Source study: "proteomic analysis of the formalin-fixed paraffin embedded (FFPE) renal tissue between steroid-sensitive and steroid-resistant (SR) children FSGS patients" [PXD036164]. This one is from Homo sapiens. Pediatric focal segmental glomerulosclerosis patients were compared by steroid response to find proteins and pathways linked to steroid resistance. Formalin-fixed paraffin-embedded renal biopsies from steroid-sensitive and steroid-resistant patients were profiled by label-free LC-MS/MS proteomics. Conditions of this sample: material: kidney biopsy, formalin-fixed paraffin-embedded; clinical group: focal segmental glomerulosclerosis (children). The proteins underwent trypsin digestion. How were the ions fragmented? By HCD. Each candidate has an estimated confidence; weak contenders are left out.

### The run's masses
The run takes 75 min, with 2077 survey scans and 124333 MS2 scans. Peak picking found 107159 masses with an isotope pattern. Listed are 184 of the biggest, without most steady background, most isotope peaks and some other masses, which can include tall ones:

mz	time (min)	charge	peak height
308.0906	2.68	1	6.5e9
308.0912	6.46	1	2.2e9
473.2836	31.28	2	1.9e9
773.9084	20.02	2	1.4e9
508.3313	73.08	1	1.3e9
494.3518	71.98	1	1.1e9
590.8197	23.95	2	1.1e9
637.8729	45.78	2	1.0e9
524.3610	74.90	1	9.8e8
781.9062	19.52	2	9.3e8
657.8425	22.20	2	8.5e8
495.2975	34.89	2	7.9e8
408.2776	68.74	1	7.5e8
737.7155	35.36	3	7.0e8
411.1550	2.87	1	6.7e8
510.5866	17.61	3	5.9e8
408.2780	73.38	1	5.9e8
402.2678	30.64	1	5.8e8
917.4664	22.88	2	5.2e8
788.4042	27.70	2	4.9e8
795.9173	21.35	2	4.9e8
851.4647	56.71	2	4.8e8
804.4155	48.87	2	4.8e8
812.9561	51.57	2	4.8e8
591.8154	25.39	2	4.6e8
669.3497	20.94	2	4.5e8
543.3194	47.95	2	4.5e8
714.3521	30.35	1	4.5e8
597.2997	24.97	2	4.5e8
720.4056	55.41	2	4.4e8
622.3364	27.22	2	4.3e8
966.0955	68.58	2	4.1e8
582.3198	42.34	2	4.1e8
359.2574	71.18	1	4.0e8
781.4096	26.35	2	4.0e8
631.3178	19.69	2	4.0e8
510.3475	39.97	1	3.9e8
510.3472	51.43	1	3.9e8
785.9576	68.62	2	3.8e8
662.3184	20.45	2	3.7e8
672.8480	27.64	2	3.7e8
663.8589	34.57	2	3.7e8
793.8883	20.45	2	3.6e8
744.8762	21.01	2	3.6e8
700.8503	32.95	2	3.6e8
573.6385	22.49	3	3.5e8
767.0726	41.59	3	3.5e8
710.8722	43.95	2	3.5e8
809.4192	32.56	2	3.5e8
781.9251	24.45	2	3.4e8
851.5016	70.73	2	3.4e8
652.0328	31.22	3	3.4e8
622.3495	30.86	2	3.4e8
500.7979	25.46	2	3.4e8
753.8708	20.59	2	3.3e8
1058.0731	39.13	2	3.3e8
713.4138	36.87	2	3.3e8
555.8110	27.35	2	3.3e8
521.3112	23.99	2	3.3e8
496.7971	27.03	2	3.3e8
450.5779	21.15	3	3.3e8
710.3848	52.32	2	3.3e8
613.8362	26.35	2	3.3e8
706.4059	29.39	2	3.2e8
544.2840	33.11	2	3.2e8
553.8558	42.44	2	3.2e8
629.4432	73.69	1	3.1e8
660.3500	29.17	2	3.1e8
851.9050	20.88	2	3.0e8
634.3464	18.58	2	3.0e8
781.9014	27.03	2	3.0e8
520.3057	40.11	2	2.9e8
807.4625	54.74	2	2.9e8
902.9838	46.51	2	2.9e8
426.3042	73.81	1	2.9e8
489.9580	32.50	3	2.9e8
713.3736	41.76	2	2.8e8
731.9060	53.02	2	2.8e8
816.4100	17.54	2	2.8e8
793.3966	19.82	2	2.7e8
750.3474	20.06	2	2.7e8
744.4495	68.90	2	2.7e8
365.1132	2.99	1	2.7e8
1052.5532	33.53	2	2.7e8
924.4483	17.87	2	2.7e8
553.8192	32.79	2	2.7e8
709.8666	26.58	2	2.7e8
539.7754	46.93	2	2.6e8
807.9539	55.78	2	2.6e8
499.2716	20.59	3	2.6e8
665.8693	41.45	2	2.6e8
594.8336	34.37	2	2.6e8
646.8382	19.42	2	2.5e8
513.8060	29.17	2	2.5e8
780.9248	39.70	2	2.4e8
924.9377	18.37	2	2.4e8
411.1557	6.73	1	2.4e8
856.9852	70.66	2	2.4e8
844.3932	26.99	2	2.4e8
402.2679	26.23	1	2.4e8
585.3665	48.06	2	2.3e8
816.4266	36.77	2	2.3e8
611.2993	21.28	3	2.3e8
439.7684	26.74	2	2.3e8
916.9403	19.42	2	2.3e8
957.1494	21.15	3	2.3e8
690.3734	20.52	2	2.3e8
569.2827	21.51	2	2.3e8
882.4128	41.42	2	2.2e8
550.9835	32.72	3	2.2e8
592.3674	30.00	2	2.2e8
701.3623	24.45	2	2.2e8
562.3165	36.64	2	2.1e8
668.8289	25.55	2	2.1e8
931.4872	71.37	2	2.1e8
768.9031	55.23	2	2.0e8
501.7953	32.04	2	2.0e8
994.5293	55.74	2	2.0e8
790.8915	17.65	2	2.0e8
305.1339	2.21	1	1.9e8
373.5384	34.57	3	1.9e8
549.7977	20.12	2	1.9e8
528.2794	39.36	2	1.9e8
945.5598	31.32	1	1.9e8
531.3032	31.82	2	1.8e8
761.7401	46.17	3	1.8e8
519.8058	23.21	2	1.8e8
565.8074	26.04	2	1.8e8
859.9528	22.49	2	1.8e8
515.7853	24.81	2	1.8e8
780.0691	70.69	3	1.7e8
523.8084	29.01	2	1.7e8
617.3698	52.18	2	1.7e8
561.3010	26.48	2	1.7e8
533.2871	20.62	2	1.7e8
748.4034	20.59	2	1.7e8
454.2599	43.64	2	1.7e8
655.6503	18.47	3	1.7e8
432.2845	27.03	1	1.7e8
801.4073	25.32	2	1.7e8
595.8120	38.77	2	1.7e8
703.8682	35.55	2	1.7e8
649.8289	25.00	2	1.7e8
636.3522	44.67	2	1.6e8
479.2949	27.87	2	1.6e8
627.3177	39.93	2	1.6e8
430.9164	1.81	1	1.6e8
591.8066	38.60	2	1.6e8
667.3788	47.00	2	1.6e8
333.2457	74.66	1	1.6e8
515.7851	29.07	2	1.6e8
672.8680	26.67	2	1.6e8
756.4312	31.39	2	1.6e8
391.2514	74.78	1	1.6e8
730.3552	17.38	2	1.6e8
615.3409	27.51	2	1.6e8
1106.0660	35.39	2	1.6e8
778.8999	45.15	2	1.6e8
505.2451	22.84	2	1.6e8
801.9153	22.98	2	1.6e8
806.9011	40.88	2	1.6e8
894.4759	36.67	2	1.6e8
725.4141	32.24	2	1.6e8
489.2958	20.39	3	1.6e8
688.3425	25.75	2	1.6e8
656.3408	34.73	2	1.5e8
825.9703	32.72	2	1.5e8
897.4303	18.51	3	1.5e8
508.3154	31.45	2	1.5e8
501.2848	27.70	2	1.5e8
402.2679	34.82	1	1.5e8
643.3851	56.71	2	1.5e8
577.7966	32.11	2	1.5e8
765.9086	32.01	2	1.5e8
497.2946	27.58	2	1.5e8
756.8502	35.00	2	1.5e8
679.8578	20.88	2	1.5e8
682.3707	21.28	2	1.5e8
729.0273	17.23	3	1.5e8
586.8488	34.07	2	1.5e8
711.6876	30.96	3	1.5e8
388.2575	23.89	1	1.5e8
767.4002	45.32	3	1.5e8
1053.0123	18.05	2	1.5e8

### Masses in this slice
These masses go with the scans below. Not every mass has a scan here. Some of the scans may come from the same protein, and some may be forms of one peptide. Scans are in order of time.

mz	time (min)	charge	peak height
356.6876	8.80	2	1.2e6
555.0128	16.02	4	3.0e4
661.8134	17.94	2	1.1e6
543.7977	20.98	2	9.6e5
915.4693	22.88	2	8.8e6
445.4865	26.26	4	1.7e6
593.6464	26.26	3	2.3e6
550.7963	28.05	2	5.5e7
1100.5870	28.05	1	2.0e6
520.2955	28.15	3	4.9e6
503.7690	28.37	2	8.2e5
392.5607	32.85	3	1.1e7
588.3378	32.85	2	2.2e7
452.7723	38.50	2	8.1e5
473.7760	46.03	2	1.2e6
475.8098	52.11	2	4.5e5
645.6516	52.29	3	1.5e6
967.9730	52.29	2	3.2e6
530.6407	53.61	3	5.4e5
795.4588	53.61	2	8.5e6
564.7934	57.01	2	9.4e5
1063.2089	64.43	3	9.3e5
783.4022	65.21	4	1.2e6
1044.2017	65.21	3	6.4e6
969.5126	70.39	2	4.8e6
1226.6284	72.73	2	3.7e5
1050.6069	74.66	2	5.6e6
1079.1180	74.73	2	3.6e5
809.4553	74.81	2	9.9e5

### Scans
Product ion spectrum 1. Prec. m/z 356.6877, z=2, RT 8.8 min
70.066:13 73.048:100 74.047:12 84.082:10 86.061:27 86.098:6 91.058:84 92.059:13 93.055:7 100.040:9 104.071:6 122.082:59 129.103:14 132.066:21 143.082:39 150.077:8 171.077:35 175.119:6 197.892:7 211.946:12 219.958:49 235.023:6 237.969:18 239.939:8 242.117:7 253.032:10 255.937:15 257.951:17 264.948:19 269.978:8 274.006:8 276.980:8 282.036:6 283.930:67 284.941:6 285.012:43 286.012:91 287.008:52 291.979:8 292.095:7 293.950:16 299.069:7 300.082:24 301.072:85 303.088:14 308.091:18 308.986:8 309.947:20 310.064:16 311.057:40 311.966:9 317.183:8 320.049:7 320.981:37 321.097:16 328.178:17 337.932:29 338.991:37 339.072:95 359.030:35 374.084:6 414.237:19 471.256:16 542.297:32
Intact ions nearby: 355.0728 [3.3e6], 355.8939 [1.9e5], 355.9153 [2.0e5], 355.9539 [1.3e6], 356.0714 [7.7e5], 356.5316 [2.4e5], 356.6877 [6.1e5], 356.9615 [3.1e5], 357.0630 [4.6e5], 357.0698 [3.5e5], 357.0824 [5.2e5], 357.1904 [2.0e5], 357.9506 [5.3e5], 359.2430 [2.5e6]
Fragment annotation:
542.297  y6
171.077  b1 +[+42.0106]-Q
129.103  y1-H2O
143.082  a1
70.066  Imm-P
84.082  Imm-K-NH3
Top hit: [+42.0106]-QPPGGSK, tentative, 60%
Protein: Morphogenetic neuropeptide (P69208), if the peptide is right

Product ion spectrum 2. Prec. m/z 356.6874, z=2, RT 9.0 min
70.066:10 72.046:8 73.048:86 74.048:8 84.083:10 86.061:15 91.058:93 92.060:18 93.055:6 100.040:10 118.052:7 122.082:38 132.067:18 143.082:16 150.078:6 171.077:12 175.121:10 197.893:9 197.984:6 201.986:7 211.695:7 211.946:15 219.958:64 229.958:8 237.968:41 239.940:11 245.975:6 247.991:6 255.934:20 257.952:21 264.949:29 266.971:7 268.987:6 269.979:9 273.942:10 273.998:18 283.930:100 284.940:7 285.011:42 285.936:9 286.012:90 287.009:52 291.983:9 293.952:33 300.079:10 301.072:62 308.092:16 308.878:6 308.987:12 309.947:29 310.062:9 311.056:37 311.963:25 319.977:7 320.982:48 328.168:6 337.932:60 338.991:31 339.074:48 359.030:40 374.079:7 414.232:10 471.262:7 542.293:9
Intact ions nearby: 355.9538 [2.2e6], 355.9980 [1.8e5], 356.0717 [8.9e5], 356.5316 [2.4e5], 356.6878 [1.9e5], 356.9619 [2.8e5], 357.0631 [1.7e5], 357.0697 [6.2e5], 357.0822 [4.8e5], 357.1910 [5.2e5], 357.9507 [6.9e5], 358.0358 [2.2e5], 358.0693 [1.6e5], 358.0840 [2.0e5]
Fragment annotation:
542.293  y6
171.077  b1 +[+42.0106]-Q
143.082  a1
70.066  Imm-P
Top hit: [+42.0106]-QPPGGSK, tentative, 60%
Protein: Morphogenetic neuropeptide (P69208), if the peptide is right

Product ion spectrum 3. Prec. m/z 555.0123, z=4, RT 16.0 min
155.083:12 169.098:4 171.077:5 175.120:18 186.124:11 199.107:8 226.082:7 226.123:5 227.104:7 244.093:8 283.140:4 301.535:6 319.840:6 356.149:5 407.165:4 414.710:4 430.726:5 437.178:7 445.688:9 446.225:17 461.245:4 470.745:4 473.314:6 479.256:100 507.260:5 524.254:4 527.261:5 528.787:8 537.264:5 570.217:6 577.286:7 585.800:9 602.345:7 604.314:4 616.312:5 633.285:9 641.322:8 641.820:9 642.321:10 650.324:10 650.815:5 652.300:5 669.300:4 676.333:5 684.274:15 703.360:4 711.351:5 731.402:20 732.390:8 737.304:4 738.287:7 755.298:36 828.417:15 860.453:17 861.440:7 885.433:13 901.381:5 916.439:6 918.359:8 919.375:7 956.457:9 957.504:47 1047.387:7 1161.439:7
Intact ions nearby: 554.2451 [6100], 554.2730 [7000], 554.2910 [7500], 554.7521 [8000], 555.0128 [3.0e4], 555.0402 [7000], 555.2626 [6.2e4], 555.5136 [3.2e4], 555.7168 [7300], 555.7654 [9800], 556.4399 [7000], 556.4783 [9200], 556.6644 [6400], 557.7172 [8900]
Fragment annotation:
175.120  y1 +R
473.314  y4 +GK[+14.0157]V
731.402  y6 +EE
860.453  y7 +E
430.726  y7++
957.504  y8 +P
479.256  y8++
319.840  y8+++
528.787  y9++ +V
585.800  y10++ +N
650.324  y11++ +E
570.217  b5
755.298  b7 +NA
918.359  b8 +Y
1047.387  b9 +E
1161.439  b10 +N
470.745  y8-NH3++
577.286  y10-NH3++
641.322  y11-H2O++
641.820  y11-NH3++
199.107  internal PE-CO
226.082  internal EN-H2O
227.104  internal PE
244.093  internal EN
642.321  y11-NH3++ 13C
Top hit: SSEHENAYENVPEEEGK[+14.0157]VR, fair, 80%
Protein: PDZK1-interacting protein 1 (PDZK1IP1, Q13113), if the peptide is right

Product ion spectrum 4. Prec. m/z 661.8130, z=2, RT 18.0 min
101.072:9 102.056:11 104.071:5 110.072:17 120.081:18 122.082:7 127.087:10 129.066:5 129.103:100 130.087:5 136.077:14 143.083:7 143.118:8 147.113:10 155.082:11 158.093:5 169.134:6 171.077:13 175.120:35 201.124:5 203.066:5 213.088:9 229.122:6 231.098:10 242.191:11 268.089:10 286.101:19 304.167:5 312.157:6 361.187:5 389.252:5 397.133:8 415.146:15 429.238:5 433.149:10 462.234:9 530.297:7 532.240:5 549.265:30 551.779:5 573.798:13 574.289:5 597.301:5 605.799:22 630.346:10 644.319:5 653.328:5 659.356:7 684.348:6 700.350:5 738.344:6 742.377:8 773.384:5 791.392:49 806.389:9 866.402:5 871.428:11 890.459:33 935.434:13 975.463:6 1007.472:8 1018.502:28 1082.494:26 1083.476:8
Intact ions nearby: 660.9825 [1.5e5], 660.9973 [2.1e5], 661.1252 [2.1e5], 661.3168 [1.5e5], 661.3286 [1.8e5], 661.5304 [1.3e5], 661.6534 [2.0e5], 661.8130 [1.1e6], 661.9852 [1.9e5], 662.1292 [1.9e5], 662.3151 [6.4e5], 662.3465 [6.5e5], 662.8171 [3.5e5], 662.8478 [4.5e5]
Fragment annotation:
175.120  y1 +R
304.167  y2 +E
361.187  y3 +G
462.234  y4 +T
549.265  y5 +S
791.392  y7 +EI
890.459  y8 +V
203.066  b2 +DS
433.149  b4 +TE
158.093  y1-NH3
532.240  y5-NH3
773.384  y7-H2O
551.779  y10-H2O++
286.101  b3-H2O
415.146  b4-H2O
429.238  internal VEIS
102.056  Imm-E
Top hit: DSTEVEISTGER, firm, 99%
Protein: Dedicator of cytokinesis protein 7 (DOCK7, Q96N67)

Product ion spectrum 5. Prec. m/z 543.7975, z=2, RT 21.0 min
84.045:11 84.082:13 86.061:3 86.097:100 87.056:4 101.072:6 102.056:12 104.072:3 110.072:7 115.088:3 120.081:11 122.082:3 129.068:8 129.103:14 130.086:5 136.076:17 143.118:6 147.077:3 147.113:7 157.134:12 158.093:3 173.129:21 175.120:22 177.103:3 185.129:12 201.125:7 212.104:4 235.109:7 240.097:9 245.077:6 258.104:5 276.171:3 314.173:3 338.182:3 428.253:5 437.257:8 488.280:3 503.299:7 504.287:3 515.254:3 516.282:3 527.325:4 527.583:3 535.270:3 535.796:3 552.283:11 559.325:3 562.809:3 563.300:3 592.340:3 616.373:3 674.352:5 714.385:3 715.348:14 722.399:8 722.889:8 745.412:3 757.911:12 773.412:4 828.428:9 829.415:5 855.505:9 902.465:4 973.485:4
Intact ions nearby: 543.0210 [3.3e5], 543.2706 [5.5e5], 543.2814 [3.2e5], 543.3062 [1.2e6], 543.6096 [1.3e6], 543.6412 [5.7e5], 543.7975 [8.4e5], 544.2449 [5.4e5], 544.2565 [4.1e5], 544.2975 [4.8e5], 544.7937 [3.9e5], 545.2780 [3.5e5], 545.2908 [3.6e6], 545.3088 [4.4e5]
Fragment annotation:
175.120  y1 +R
488.280  y4 +S[+27.9949]VV
559.325  y5 +A
674.352  y6 +D
773.412  y7 +V
902.465  y8 +E
973.485  y9 +A
185.129  b2 +IA
314.173  b3 +E
158.093  y1-NH3
157.134  a2
535.270  p-NH3++
84.045  Imm-E-H2O
86.097  Imm-L/I
102.056  Imm-E
Top hit: IAEVDAS[+27.9949]VVR, good, 85%
Protein: Cytochrome b-c1 complex subunit 1, mitochondrial (UQCRC1, P31930)

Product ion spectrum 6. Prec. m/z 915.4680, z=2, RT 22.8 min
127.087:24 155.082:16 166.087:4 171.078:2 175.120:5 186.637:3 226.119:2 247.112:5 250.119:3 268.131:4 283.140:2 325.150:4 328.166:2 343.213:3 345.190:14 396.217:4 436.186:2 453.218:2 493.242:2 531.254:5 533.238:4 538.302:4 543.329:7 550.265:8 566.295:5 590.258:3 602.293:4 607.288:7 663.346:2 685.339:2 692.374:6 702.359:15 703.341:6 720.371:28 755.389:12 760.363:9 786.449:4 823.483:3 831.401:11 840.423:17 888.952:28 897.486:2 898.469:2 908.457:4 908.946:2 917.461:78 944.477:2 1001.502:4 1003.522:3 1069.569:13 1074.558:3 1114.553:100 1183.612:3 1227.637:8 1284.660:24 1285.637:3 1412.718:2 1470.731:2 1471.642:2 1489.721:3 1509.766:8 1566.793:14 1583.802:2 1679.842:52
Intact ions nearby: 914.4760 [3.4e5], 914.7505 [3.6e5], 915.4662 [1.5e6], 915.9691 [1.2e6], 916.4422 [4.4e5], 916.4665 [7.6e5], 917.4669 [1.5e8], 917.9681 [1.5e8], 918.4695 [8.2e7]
Fragment annotation:
175.120  y1 +R
543.329  y5
786.449  y7 +SK[+27.9949]
1069.569  y10 +PAD
1183.612  y11 +N
1284.660  y12 +T
1470.731  y14 +GE
1583.802  y15 +L
247.112  b2 +VM[+15.9949]
1566.793  y15-NH3
Top hit: VM[+15.9949]LGETNPADSK[+27.9949]PGTIR, speculative, 30% / VM[+15.9949]LGETNPADS[+27.9949]KPGTIR, speculative, 5%
These differ only in where the modification sits.
Protein: Nucleoside diphosphate kinase B (NME2, P22392) (or a close relative), if the peptide is right

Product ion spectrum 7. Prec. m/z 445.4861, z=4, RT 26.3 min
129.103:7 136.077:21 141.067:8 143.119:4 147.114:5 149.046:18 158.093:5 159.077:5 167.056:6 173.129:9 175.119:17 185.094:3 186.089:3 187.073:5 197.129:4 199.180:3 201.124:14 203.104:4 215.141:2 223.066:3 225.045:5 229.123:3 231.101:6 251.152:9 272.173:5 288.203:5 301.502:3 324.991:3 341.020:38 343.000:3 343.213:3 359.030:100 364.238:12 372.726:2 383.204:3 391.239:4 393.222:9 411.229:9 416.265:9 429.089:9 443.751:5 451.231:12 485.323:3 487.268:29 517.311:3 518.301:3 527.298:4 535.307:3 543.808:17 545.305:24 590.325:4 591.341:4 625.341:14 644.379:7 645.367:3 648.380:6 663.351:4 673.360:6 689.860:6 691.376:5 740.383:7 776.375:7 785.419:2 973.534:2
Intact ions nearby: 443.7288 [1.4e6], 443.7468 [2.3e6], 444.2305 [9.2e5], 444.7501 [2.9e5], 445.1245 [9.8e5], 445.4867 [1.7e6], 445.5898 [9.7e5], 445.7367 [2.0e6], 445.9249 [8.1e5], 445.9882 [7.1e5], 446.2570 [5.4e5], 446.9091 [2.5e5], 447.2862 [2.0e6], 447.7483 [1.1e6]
Fragment annotation:
175.119  y1 +R
272.173  y2 +P
343.213  y3 +A
485.323  y4 +K[+14.0157]
648.380  y5 +Y
393.222  y6++ +H
443.751  y7++ +T
973.534  y8 +S
487.268  y8++
543.808  y9++ +L
625.341  y10++ +Y
689.860  y11++ +E
740.383  y12++ +T
187.073  b2 +AD
158.093  y1-NH3
159.077  a2
136.077  Imm-Y
Top hit: ADLTEYLSTHYK[+14.0157]APR, good, 90%
Protein: Cytochrome b-c1 complex subunit 1, mitochondrial (UQCRC1, P31930)

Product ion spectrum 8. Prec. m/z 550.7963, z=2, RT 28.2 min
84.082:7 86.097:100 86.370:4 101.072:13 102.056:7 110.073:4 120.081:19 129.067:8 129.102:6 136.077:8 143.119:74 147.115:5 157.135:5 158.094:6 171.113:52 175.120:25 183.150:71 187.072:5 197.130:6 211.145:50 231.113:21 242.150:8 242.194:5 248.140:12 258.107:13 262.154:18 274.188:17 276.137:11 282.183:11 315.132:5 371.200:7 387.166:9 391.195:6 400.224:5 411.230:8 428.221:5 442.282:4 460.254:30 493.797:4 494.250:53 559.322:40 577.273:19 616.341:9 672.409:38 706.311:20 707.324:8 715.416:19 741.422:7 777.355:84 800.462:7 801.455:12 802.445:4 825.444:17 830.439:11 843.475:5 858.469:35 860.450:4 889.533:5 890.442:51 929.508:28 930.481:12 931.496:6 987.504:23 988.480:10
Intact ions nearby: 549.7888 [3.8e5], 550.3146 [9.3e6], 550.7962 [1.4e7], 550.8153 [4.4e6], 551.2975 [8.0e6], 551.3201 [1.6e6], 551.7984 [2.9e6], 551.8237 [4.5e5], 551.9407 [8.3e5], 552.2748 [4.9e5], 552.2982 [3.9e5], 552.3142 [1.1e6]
Fragment annotation:
175.120  y1 +R
262.154  y2 +S
391.195  y3 +E
577.273  y4 +W
706.311  y5 +E
777.355  y6 +A
890.442  y7 +L
987.504  y8 +P
494.250  y8++
211.145  b2 +IP
158.094  y1-NH3
183.150  a2
282.183  internal PLA
387.166  internal AEW
86.097  Imm-L/I
102.056  Imm-E
Top hit: IPLAEWESR, firm, 99%
Protein: Cytochrome b-c1 complex subunit 1, mitochondrial (UQCRC1, P31930)
Probably co-isolated: GLAGEIVGEVR (2+, m/z 550.31): b2 171.113, b3 242.150, y2 274.188, y4 460.254, y5 559.322, y6 672.409, y7 801.455, y8 858.469, y9 929.508

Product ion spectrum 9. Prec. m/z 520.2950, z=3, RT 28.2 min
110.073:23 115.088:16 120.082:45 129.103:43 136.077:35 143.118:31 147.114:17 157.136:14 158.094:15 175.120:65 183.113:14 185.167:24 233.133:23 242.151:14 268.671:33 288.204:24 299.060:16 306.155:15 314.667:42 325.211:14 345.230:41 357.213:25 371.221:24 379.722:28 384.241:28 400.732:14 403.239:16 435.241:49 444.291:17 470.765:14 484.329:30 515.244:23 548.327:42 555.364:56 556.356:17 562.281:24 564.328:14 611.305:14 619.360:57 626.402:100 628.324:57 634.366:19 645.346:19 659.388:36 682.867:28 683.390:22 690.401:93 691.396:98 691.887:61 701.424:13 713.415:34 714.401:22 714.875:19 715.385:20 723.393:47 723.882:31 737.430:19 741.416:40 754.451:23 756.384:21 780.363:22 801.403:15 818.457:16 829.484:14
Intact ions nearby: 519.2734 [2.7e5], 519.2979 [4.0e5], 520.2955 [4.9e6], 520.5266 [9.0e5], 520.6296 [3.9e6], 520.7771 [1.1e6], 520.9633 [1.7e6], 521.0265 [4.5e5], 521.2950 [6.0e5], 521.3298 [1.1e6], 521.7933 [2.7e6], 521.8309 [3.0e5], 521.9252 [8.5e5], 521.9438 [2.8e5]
Fragment annotation:
175.120  y1 +R
288.204  y2 +L
435.241  y3 +M[+15.9949]
548.327  y4 +L
619.360  y5 +A
690.401  y6 +A
818.457  y7 +Q
723.393  y12++
384.241  b3 +INR
628.324  b5 +PM[+15.9949]
314.667  b5++
741.416  b6 +L
470.765  b8++ +QA
158.094  y1-NH3
484.329  y4-CH4SO
555.364  y5-CH4SO
626.402  y6-CH4SO
691.396  y12-CH4SO++
714.875  y12-NH3++
564.328  b5-CH4SO
611.305  b5-NH3
306.155  b5-NH3++
713.415  a6
515.244  internal NRPM[+15.9949]
Top hit: INRPM[+15.9949]LQAALM[+15.9949]LR, firm, 99%
Protein: Bifunctional epoxide hydrolase 2 (EPHX2, P34913)

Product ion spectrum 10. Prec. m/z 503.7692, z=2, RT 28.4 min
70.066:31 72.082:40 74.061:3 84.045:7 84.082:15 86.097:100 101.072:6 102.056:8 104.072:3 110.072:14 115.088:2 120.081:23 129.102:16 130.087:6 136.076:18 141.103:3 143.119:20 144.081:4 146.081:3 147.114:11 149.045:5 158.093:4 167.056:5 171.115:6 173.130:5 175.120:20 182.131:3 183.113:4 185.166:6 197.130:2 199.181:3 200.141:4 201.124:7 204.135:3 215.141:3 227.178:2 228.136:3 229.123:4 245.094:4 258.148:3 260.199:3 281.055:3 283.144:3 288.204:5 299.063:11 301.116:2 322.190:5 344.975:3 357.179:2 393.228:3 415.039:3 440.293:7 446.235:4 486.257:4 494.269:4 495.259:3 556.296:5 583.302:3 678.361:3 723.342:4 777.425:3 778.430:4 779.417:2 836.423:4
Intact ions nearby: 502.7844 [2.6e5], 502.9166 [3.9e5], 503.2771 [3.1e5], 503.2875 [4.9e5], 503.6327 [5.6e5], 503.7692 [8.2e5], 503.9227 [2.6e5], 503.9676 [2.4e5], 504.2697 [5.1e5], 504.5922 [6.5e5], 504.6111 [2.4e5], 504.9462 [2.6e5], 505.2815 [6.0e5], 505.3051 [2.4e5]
Fragment annotation:
147.114  y1 +K
494.269  y4 +AFQ[+0.9840]
723.342  y6 +ND
836.423  y7 +L
171.115  b2 +GL
129.102  y1-H2O
130.087  y1-NH3
258.148  y2-H2O
143.119  a2
495.259  p-NH3++
301.116  internal NDA
84.082  Imm-K-NH3
86.097  Imm-L/I
120.081  Imm-F
Top hit: GLLNDAFQ[+0.9840]K, tentative, 50%
Protein: Bifunctional epoxide hydrolase 2 (EPHX2, P34913), if the peptide is right

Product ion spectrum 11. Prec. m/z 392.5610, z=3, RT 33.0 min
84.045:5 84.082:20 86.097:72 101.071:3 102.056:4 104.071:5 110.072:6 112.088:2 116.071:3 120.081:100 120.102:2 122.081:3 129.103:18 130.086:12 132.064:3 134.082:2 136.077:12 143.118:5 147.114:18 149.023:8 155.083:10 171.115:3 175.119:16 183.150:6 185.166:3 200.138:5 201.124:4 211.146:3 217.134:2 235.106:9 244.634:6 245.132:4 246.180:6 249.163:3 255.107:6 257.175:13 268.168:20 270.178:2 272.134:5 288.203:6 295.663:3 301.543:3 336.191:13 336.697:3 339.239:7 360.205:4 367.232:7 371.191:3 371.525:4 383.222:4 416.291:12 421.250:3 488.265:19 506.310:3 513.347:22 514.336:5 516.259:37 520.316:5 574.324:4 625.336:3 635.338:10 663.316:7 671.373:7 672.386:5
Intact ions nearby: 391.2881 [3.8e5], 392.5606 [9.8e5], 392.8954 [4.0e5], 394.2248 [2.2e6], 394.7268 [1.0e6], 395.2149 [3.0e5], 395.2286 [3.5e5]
Fragment annotation:
147.114  y1 +K
246.180  y2 +V
416.291  y4 +GL
513.347  y5 +P
257.175  y5++
272.134  b2 +DR
516.259  b4 +PF
663.316  b5 +F
129.103  y1-H2O
130.086  y1-NH3
200.138  y4-NH3++
255.107  b2-NH3
488.265  a4
635.338  a5
143.118  internal GL-CO
155.083  internal PG
171.115  internal GL
217.134  internal PF-CO
245.132  internal PF
268.168  internal PGL
84.082  Imm-K-NH3
86.097  Imm-L/I
112.088  Imm-R-NH3
120.081  Imm-F
Top hit: DRPFFPGLVK, firm, 99%
Protein: Nucleoside diphosphate kinase B (NME2, P22392) (or a close relative)

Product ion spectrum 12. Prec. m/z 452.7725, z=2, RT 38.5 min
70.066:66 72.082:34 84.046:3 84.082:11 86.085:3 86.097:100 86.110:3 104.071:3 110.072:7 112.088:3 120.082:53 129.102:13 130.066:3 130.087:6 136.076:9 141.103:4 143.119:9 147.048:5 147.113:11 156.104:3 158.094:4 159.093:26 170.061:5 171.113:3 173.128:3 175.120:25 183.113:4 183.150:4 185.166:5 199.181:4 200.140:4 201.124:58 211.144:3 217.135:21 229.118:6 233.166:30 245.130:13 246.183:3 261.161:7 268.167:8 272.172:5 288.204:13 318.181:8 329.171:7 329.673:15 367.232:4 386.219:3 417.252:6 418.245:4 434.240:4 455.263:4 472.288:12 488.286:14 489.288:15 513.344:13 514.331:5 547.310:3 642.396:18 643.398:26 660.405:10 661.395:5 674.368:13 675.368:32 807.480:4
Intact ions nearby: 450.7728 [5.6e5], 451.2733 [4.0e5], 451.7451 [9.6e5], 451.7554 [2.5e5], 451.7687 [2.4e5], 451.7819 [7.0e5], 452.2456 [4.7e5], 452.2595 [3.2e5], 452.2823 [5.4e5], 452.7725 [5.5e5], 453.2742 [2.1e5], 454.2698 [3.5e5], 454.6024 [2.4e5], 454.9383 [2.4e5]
Against scan 11, the neutral mass is about 271.13 Da lighter. The peaks in common include scan 11's y1, y2 and y5. Moved by the same mass: that scan's b4 to 245.130 (b2 here).
Fragment annotation:
147.113  y1 +K
246.183  y2 +V
513.344  y5 +PGL
660.405  y6 +F
807.480  y7 +F
245.130  b2 +PF
129.102  y1-H2O
130.087  y1-NH3
217.135  a2
143.119  internal GL-CO
171.113  internal GL
268.167  internal PGL
70.066  Imm-P
72.082  Imm-V
84.082  Imm-K-NH3
86.097  Imm-L/I
120.082  Imm-F
Top hit: PFFPGLVK, fair, 70%
Protein: Nucleoside diphosphate kinase B (NME2, P22392) (or a close relative), if the peptide is right

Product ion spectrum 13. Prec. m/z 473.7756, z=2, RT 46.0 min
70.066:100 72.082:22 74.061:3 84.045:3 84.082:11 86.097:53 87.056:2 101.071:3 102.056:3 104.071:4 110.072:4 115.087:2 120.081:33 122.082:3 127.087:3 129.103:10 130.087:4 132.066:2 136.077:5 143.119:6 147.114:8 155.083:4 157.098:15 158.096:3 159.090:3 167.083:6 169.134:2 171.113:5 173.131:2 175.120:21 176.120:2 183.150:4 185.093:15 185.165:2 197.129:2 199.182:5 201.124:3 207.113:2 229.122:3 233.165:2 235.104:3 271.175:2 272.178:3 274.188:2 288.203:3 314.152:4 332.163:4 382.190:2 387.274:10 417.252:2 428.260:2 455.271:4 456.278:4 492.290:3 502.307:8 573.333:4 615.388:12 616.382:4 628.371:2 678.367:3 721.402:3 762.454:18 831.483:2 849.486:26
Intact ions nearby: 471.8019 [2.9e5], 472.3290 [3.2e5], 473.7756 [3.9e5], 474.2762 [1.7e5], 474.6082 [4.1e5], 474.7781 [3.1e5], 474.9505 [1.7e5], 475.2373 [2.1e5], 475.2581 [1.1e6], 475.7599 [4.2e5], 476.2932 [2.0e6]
Fragment annotation:
175.120  y1 +R
274.188  y2 +V
387.274  y3 +L
615.388  y5 +LD
762.454  y6 +F
849.486  y7 +S
185.093  b2 +PS
332.163  b3 +F
831.483  y7-H2O
167.083  b2-H2O
314.152  b3-H2O
157.098  a2
201.124  internal LD-CO
229.122  internal LD
70.066  Imm-P
72.082  Imm-V
86.097  Imm-L/I
120.081  Imm-F
Top hit: PSFLDLVR, firm, 99%
Protein: Solute carrier family 22 member 2 (SLC22A2, O15244) (or a close relative)

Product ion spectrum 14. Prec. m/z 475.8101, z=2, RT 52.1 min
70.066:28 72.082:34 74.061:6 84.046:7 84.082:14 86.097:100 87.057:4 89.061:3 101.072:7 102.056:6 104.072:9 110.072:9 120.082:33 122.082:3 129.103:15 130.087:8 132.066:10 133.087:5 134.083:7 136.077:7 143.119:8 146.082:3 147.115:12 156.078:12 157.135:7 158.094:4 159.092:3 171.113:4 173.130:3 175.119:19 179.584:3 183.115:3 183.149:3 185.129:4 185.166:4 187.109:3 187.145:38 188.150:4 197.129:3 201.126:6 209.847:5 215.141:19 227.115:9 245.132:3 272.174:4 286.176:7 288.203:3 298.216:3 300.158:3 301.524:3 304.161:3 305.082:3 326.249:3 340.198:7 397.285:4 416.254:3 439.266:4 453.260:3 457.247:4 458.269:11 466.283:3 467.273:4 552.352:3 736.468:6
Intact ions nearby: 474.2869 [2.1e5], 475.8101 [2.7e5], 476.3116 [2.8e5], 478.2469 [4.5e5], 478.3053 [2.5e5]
Fragment annotation:
156.078  y1 +H
227.115  y2 +A
340.198  y3 +L
439.266  y4 +V
552.352  y5 +L
736.468  y7 +AL
215.141  b2 +TL
286.176  b3 +A
197.129  b2-H2O
74.061  a1
187.145  a2
157.135  internal LA-CO
185.129  internal LA
72.082  Imm-V
86.097  Imm-L/I
110.072  Imm-H
188.150  a2 13C
Top hit: TLALLVLAH, good, 90%
Protein: Golgi phosphoprotein 3-like (GOLPH3L, Q9H4A5)

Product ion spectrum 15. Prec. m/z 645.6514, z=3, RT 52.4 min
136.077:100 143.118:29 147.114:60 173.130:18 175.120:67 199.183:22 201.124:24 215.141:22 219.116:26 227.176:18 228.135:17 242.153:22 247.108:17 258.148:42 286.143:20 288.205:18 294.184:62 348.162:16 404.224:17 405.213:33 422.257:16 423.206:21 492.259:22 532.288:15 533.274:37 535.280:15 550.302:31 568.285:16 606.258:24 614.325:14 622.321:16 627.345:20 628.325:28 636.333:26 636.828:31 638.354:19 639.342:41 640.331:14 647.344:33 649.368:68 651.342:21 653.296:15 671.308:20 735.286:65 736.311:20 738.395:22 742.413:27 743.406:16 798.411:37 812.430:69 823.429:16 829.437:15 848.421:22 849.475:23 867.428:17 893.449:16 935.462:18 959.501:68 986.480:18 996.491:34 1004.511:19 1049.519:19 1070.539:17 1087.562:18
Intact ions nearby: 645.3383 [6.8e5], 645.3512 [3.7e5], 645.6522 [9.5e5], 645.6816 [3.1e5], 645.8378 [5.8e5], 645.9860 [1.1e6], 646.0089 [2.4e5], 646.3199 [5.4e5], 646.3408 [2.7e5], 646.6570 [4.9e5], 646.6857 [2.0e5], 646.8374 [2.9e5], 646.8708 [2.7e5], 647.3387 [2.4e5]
Fragment annotation:
147.114  y1 +K
294.184  y2 +F
550.302  y4 +QQ
649.368  y5 +V
812.430  y6 +Y
959.501  y7 +F
1087.562  y8 +Q
247.108  b2 +M[+15.9949]V
348.162  b3 +T
735.286  b6 +EEE
405.213  y3-NH3
532.288  y4-H2O
533.274  y4-NH3
1070.539  y8-NH3
219.116  a2
136.077  Imm-Y
Top hit: M[+15.9949]VTEEEIQFYVQQFK, firm, 99%
Protein: Bifunctional epoxide hydrolase 2 (EPHX2, P34913)

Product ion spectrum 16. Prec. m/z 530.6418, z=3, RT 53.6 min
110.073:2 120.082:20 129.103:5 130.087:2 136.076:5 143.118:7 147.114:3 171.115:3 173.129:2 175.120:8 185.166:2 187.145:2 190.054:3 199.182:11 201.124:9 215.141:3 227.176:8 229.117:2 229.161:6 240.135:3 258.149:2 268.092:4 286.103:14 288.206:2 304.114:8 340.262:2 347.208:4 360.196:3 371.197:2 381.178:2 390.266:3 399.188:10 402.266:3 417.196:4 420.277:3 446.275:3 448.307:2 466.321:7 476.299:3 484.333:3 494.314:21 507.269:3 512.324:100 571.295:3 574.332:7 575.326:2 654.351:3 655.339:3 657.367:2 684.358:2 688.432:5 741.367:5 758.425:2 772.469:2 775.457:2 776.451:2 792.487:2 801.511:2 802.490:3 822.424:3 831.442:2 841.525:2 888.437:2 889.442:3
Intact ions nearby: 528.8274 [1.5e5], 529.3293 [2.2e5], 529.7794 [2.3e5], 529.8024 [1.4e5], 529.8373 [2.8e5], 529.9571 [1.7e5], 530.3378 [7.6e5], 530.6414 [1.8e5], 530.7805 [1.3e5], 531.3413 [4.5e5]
Fragment annotation:
175.120  y1 +R
347.208  y3 +TA
446.275  y4 +V
574.332  y5 +Q
822.424  y7 +TM[+15.9949]
227.176  b2 +LL
340.262  b3 +L
758.425  y7-CH4SO
199.182  a2
Top hit: LLLLDTVTM[+15.9949]QVTAR, good, 90%
Protein: Coatomer subunit gamma-1 (COPG1, Q9Y678)

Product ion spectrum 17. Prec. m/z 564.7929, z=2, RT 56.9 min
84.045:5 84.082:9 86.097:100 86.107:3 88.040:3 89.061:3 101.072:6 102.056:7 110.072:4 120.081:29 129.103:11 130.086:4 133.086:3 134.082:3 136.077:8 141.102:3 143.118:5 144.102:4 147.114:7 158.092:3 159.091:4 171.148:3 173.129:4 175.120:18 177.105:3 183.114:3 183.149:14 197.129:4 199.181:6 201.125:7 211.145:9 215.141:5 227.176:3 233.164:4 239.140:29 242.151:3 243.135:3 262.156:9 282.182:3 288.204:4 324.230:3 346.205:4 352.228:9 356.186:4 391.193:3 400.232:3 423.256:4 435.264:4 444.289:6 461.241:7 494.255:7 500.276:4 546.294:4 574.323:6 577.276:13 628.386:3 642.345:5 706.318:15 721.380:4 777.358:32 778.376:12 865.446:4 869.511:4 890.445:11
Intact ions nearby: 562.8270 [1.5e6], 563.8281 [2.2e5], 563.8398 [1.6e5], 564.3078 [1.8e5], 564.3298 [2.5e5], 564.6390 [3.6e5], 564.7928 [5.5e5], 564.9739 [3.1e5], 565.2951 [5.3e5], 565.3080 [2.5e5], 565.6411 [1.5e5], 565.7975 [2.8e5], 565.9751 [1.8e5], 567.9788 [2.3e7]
Against scan 8, the neutral mass is about 27.99 Da heavier. Shared peaks include scan 8's y1, y2, y3, y4, y5, y6, y7 and y8++. Moved by the same mass: scan 8's b2 to 239.140.
Fragment annotation:
175.120  y1 +R
262.156  y2 +S
391.193  y3 +E
577.276  y4 +W
706.318  y5 +E
777.358  y6 +A
890.445  y7 +L
494.255  y8++ +P
239.140  b2 +[+27.9949]-IP
352.228  b3 +L
423.256  b4 +A
158.092  y1-NH3
211.145  a2
324.230  a3
282.182  internal PLA
84.045  Imm-E-H2O
86.097  Imm-L/I
102.056  Imm-E
159.091  Imm-W
Top hit: [+27.9949]-IPLAEWESR, good, 85%
Protein: Cytochrome b-c1 complex subunit 1, mitochondrial (UQCRC1, P31930)

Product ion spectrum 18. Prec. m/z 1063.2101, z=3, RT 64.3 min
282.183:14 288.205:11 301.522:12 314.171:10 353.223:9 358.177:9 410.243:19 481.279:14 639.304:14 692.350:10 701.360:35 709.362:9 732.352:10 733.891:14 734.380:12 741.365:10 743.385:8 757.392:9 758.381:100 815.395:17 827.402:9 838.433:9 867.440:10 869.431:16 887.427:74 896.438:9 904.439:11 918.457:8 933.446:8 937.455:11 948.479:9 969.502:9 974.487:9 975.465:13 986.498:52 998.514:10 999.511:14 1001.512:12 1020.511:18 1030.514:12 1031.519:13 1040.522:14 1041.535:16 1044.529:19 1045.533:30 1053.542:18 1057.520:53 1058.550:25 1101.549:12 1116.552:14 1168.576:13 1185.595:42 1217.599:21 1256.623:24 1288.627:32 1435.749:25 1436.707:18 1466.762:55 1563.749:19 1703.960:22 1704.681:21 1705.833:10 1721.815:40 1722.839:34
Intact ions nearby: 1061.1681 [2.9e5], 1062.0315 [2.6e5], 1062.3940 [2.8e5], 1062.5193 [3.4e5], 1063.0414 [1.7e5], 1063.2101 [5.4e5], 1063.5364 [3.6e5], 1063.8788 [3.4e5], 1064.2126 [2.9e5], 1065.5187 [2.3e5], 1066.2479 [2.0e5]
Fragment annotation:
701.360  y6
758.381  y7 +G
887.427  y8 +E
986.498  y9 +V
1057.520  y10 +A
1185.595  y11 +Q
1256.623  y12 +A
1466.762  y14 +PL
733.891  y14++
314.171  b3 +DVV
1116.552  b9
1217.599  b10 +T
1288.627  b11 +A
1563.749  b13 +FQ
1721.815  b15 +GT
1101.549  b20++
741.365  y7-NH3
1168.576  y11-NH3
709.362  b12-H2O++
282.183  internal PLA
410.243  internal PLAQ
481.279  internal PLAQA
Top hit: DVVFNYLH[+57.0215]ATAFQGTPLAQAVEGPSENVR, speculative, 35%
Protein: Cytochrome b-c1 complex subunit 1, mitochondrial (UQCRC1, P31930), if the peptide is right

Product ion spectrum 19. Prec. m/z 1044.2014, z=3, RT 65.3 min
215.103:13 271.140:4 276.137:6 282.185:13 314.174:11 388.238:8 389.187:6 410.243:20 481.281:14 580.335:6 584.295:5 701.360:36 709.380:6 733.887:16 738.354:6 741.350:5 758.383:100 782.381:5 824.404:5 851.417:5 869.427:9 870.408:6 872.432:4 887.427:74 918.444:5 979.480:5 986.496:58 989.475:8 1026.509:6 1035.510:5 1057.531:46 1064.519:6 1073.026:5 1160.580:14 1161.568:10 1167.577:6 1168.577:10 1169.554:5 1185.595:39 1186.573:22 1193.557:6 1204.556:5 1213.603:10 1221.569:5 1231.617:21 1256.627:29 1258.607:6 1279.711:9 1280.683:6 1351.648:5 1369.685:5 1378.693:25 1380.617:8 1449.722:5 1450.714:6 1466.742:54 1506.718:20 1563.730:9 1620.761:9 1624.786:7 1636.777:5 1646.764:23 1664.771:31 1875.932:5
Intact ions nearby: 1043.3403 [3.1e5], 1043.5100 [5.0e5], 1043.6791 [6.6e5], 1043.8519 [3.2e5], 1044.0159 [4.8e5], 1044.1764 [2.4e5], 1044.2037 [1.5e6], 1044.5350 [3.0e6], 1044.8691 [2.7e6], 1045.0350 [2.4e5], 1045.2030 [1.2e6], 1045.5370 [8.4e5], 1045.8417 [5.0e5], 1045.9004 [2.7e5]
Fragment annotation:
701.360  y6
758.383  y7 +G
887.427  y8 +E
986.496  y9 +V
1057.531  y10 +A
1185.595  y11 +Q
1256.627  y12 +A
1369.685  y13 +L
1466.742  y14 +P
733.887  y14++
215.103  b2 +DV
314.174  b3 +V
738.354  b6 +FNY
851.417  b7 +L
1160.580  b10 +HAT
1231.617  b11 +A
1378.693  b12 +F
1506.718  b13 +Q
1563.730  b14 +G
782.381  b14++
1073.026  b20++
741.350  y7-NH3
869.427  y8-H2O
870.408  y8-NH3
1167.577  y11-H2O
1168.577  y11-NH3
584.295  y11-H2O++
1449.722  y14-NH3
1213.603  b11-H2O
1646.764  b15-H2O
824.404  b15-NH3++
872.432  b16-H2O++
1064.519  b20-NH3++
271.140  internal AQA
276.137  internal FQ
282.185  internal PLA
410.243  internal PLAQ
481.281  internal PLAQA
1450.714  y14-NH3 13C
Top hit: DVVFNYLHATAFQGTPLAQAVEGPSENVR, firm, 99%
Protein: Cytochrome b-c1 complex subunit 1, mitochondrial (UQCRC1, P31930)

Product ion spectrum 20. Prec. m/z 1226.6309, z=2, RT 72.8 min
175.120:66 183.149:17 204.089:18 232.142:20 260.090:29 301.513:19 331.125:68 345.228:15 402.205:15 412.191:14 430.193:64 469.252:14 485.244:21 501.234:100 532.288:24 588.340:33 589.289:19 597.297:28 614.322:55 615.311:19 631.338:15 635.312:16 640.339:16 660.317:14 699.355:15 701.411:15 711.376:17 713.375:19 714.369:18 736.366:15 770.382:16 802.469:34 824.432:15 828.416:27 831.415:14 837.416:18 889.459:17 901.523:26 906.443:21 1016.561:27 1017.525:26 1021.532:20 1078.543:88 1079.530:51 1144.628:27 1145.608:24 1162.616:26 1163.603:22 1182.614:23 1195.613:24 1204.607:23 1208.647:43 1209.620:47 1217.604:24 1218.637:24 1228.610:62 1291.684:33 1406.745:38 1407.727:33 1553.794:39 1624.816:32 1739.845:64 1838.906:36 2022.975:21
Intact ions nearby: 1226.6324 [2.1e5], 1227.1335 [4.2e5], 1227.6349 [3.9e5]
Fragment annotation:
175.120  y1 +R
232.142  y2 +G
345.228  y3 +L
588.340  y6 +GSV
802.469  y8 +TL
1016.561  y10 +DV
1144.628  y11 +Q
1291.684  y12 +F
1406.745  y13 +D
1553.794  y14 +F
1624.816  y15 +A
1739.845  y16 +D
1838.906  y17 +V
260.090  b2 +[+57.0215]-SD
331.125  b3 +A
430.193  b4 +V
501.234  b5 +A
614.322  b6 +L
713.375  b7 +V
828.416  b8 +D
1145.608  y22-H2O++
1217.604  p-H2O++
Top hit: [+57.0215]-SDAVALVDAFDFQDVTLGSVLGR, fair, 65% / SD[+57.0215]AVALVDAFDFQDVTLGSVLGR, speculative, 5%
These differ only in where the modification sits.
Protein: Peroxisomal acyl-coenzyme A oxidase 1 (ACOX1, Q15067), if the peptide is right

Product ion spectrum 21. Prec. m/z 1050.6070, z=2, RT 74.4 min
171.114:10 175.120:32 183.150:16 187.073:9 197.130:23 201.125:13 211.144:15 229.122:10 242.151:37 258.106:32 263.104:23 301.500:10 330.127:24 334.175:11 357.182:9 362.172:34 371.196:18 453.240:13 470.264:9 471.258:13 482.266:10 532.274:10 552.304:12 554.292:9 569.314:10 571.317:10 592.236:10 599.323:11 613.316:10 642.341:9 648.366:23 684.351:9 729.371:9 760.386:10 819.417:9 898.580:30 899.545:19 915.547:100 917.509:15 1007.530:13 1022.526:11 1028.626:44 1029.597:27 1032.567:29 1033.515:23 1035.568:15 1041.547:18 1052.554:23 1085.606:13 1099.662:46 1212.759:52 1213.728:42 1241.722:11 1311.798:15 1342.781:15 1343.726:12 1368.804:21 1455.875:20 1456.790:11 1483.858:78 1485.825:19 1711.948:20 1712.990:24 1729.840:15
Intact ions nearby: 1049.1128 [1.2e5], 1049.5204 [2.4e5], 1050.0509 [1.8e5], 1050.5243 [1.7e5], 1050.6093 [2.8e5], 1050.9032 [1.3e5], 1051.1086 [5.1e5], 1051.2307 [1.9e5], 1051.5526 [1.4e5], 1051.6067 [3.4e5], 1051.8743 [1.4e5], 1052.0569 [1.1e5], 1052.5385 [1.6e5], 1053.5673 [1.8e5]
Fragment annotation:
175.120  y1 +R
915.547  y9
1028.626  y10 +L
1099.662  y11 +A
1212.759  y12 +L
1311.798  y13 +V
1483.858  y15 +DG
1711.948  y17 +DL
242.151  b3 +AAV
599.323  b6-H2O
362.172  internal VFD
Top hit: AAVFDLDGVLALPAVFGVLGR, good, 90%
Protein: Bifunctional epoxide hydrolase 2 (EPHX2, P34913)

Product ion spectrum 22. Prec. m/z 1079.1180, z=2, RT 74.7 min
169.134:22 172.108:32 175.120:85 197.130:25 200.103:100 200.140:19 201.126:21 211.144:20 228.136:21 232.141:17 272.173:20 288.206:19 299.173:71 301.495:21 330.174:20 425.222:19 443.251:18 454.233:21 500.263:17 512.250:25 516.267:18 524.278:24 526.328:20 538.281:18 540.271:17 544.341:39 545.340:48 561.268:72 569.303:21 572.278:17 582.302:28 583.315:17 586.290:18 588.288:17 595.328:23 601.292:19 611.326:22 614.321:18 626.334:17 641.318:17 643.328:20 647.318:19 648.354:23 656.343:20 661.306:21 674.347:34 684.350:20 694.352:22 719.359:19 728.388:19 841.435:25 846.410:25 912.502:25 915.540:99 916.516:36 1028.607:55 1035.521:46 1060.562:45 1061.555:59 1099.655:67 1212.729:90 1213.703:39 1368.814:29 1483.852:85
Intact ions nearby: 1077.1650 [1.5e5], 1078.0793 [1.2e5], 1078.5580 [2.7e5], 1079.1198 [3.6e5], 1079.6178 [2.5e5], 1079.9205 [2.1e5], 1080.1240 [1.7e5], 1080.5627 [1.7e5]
Relative to scan 21, this peptide measures about 57.02 Da heavier. Shared peaks include that scan's y1, y9, y10, y11 and y15. Shifted by that mass: scan 21's b3 to 299.173, y13 to 1368.814 (y14 here).
Fragment annotation:
175.120  y1 +R
232.141  y2 +G
915.540  y9
1028.607  y10 +L
1099.655  y11 +A
1212.729  y12 +L
1368.814  y14 +GV
1483.852  y15 +D
200.103  b2 +[+57.0215]-AA
299.173  b3 +V
561.268  b5 +FD
674.347  b6 +L
846.410  b8 +DG
656.343  b6-H2O
172.108  a2
211.144  internal LP
Top hit: [+57.0215]-AAVFDLDGVLALPAVFGVLGR, fair, 75%
Protein: Bifunctional epoxide hydrolase 2 (EPHX2, P34913), if the peptide is right

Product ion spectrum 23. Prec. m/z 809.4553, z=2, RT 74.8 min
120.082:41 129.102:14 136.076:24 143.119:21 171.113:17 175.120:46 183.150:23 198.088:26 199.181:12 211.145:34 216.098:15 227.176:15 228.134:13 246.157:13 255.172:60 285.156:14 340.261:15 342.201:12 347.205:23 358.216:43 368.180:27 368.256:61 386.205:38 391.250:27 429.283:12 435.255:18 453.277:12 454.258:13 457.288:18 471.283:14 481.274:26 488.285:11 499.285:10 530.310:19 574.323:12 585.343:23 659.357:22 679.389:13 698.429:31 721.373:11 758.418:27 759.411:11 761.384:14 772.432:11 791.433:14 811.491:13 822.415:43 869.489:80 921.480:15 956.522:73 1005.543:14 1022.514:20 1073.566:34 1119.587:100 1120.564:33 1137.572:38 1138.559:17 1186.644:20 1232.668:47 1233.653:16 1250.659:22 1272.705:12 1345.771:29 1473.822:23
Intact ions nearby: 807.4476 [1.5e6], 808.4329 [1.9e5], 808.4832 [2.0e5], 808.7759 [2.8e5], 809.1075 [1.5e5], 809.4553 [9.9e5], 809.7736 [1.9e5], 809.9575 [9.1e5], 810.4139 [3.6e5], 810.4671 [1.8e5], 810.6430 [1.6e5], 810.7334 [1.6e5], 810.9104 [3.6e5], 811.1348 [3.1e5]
Against scan 16, the neutral mass is about 27.99 Da heavier. Shared peaks include scan 16's y1, y3, y5 and y7. Shifted by that mass: that scan's b2 to 255.172, b3 to 368.256.
Fragment annotation:
175.120  y1 +R
246.157  y2 +A
347.205  y3 +T
574.323  y5 +QV
721.373  y6 +M[+15.9949]
822.415  y7 +T
921.480  y8 +V
1022.514  y9 +T
1137.572  y10 +D
1250.659  y11 +L
255.172  b2 +[+27.9949]-LL
368.256  b3 +L
758.418  y7-CH4SO
1073.566  y10-CH4SO
1186.644  y11-CH4SO
227.176  a2
340.261  a3
342.201  internal LLD
Top hit: [+27.9949]-LLLLDTVTM[+15.9949]QVTAR, good, 85%
Protein: Coatomer subunit gamma-1 (COPG1, Q9Y678)

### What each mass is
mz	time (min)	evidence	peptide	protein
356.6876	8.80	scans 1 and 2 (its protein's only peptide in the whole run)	[+42.0106]-QPPGGSK (uncertain)	Morphogenetic neuropeptide (P69208), if the peptide is right (rests on one peptide)
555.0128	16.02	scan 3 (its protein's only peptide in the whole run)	SSEHENAYENVPEEEGK[+14.0157]VR (uncertain)	PDZK1IP1, if the peptide is right (rests on one peptide)
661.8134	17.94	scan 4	DSTEVEISTGER	DOCK7
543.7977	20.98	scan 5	IAEVDAS[+27.9949]VVR	UQCRC1
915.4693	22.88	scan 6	VM[+15.9949]LGETNPADSK[+27.9949]PGTIR (only a guess)	NME2 (or a close relative), if the peptide is right
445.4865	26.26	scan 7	ADLTEYLSTHYK[+14.0157]APR	UQCRC1
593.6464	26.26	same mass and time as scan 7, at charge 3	ADLTEYLSTHYK[+14.0157]APR	UQCRC1
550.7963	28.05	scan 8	IPLAEWESR	UQCRC1
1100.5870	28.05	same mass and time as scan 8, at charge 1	IPLAEWESR	UQCRC1
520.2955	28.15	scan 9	INRPM[+15.9949]LQAALM[+15.9949]LR	EPHX2
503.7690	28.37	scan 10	GLLNDAFQ[+0.9840]K (uncertain)	EPHX2, if the peptide is right
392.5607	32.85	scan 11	DRPFFPGLVK	NME2 (or a close relative)
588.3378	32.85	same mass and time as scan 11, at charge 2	DRPFFPGLVK	NME2 (or a close relative)
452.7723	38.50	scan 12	PFFPGLVK (uncertain)	NME2 (or a close relative), if the peptide is right
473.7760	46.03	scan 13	PSFLDLVR	SLC22A2 (or a close relative)
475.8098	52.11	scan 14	TLALLVLAH	GOLPH3L
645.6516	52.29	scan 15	M[+15.9949]VTEEEIQFYVQQFK	EPHX2
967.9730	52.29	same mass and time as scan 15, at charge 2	M[+15.9949]VTEEEIQFYVQQFK	EPHX2
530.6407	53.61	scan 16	LLLLDTVTM[+15.9949]QVTAR	COPG1
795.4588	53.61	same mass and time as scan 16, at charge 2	LLLLDTVTM[+15.9949]QVTAR	COPG1
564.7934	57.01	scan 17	[+27.9949]-IPLAEWESR	UQCRC1
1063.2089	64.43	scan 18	DVVFNYLH[+57.0215]ATAFQGTPLAQAVEGPSENVR (only a guess)	UQCRC1, if the peptide is right
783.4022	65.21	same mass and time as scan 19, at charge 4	DVVFNYLHATAFQGTPLAQAVEGPSENVR	UQCRC1
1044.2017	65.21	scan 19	DVVFNYLHATAFQGTPLAQAVEGPSENVR	UQCRC1
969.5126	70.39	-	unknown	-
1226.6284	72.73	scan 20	[+57.0215]-SDAVALVDAFDFQDVTLGSVLGR (uncertain)	ACOX1, if the peptide is right
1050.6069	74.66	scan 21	AAVFDLDGVLALPAVFGVLGR	EPHX2
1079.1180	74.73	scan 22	[+57.0215]-AAVFDLDGVLALPAVFGVLGR (uncertain)	EPHX2, if the peptide is right
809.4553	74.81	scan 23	[+27.9949]-LLLLDTVTM[+15.9949]QVTAR	COPG1

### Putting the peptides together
- Scans 5, 7, 8, 17 and 19: 4 peptides of Cytochrome b-c1 complex subunit 1, mitochondrial (UQCRC1, P31930). These scans cover residues 181-209, 214-228 and 424-442 of its 480 residues. Scan 18 may belong here too.
- Scans 9, 15 and 21: 3 peptides of Bifunctional epoxide hydrolase 2 (EPHX2, P34913). These scans cover residues 5-25, 101-113 and 441-455 of its 555 residues. Scans 10 and 22 may belong here too.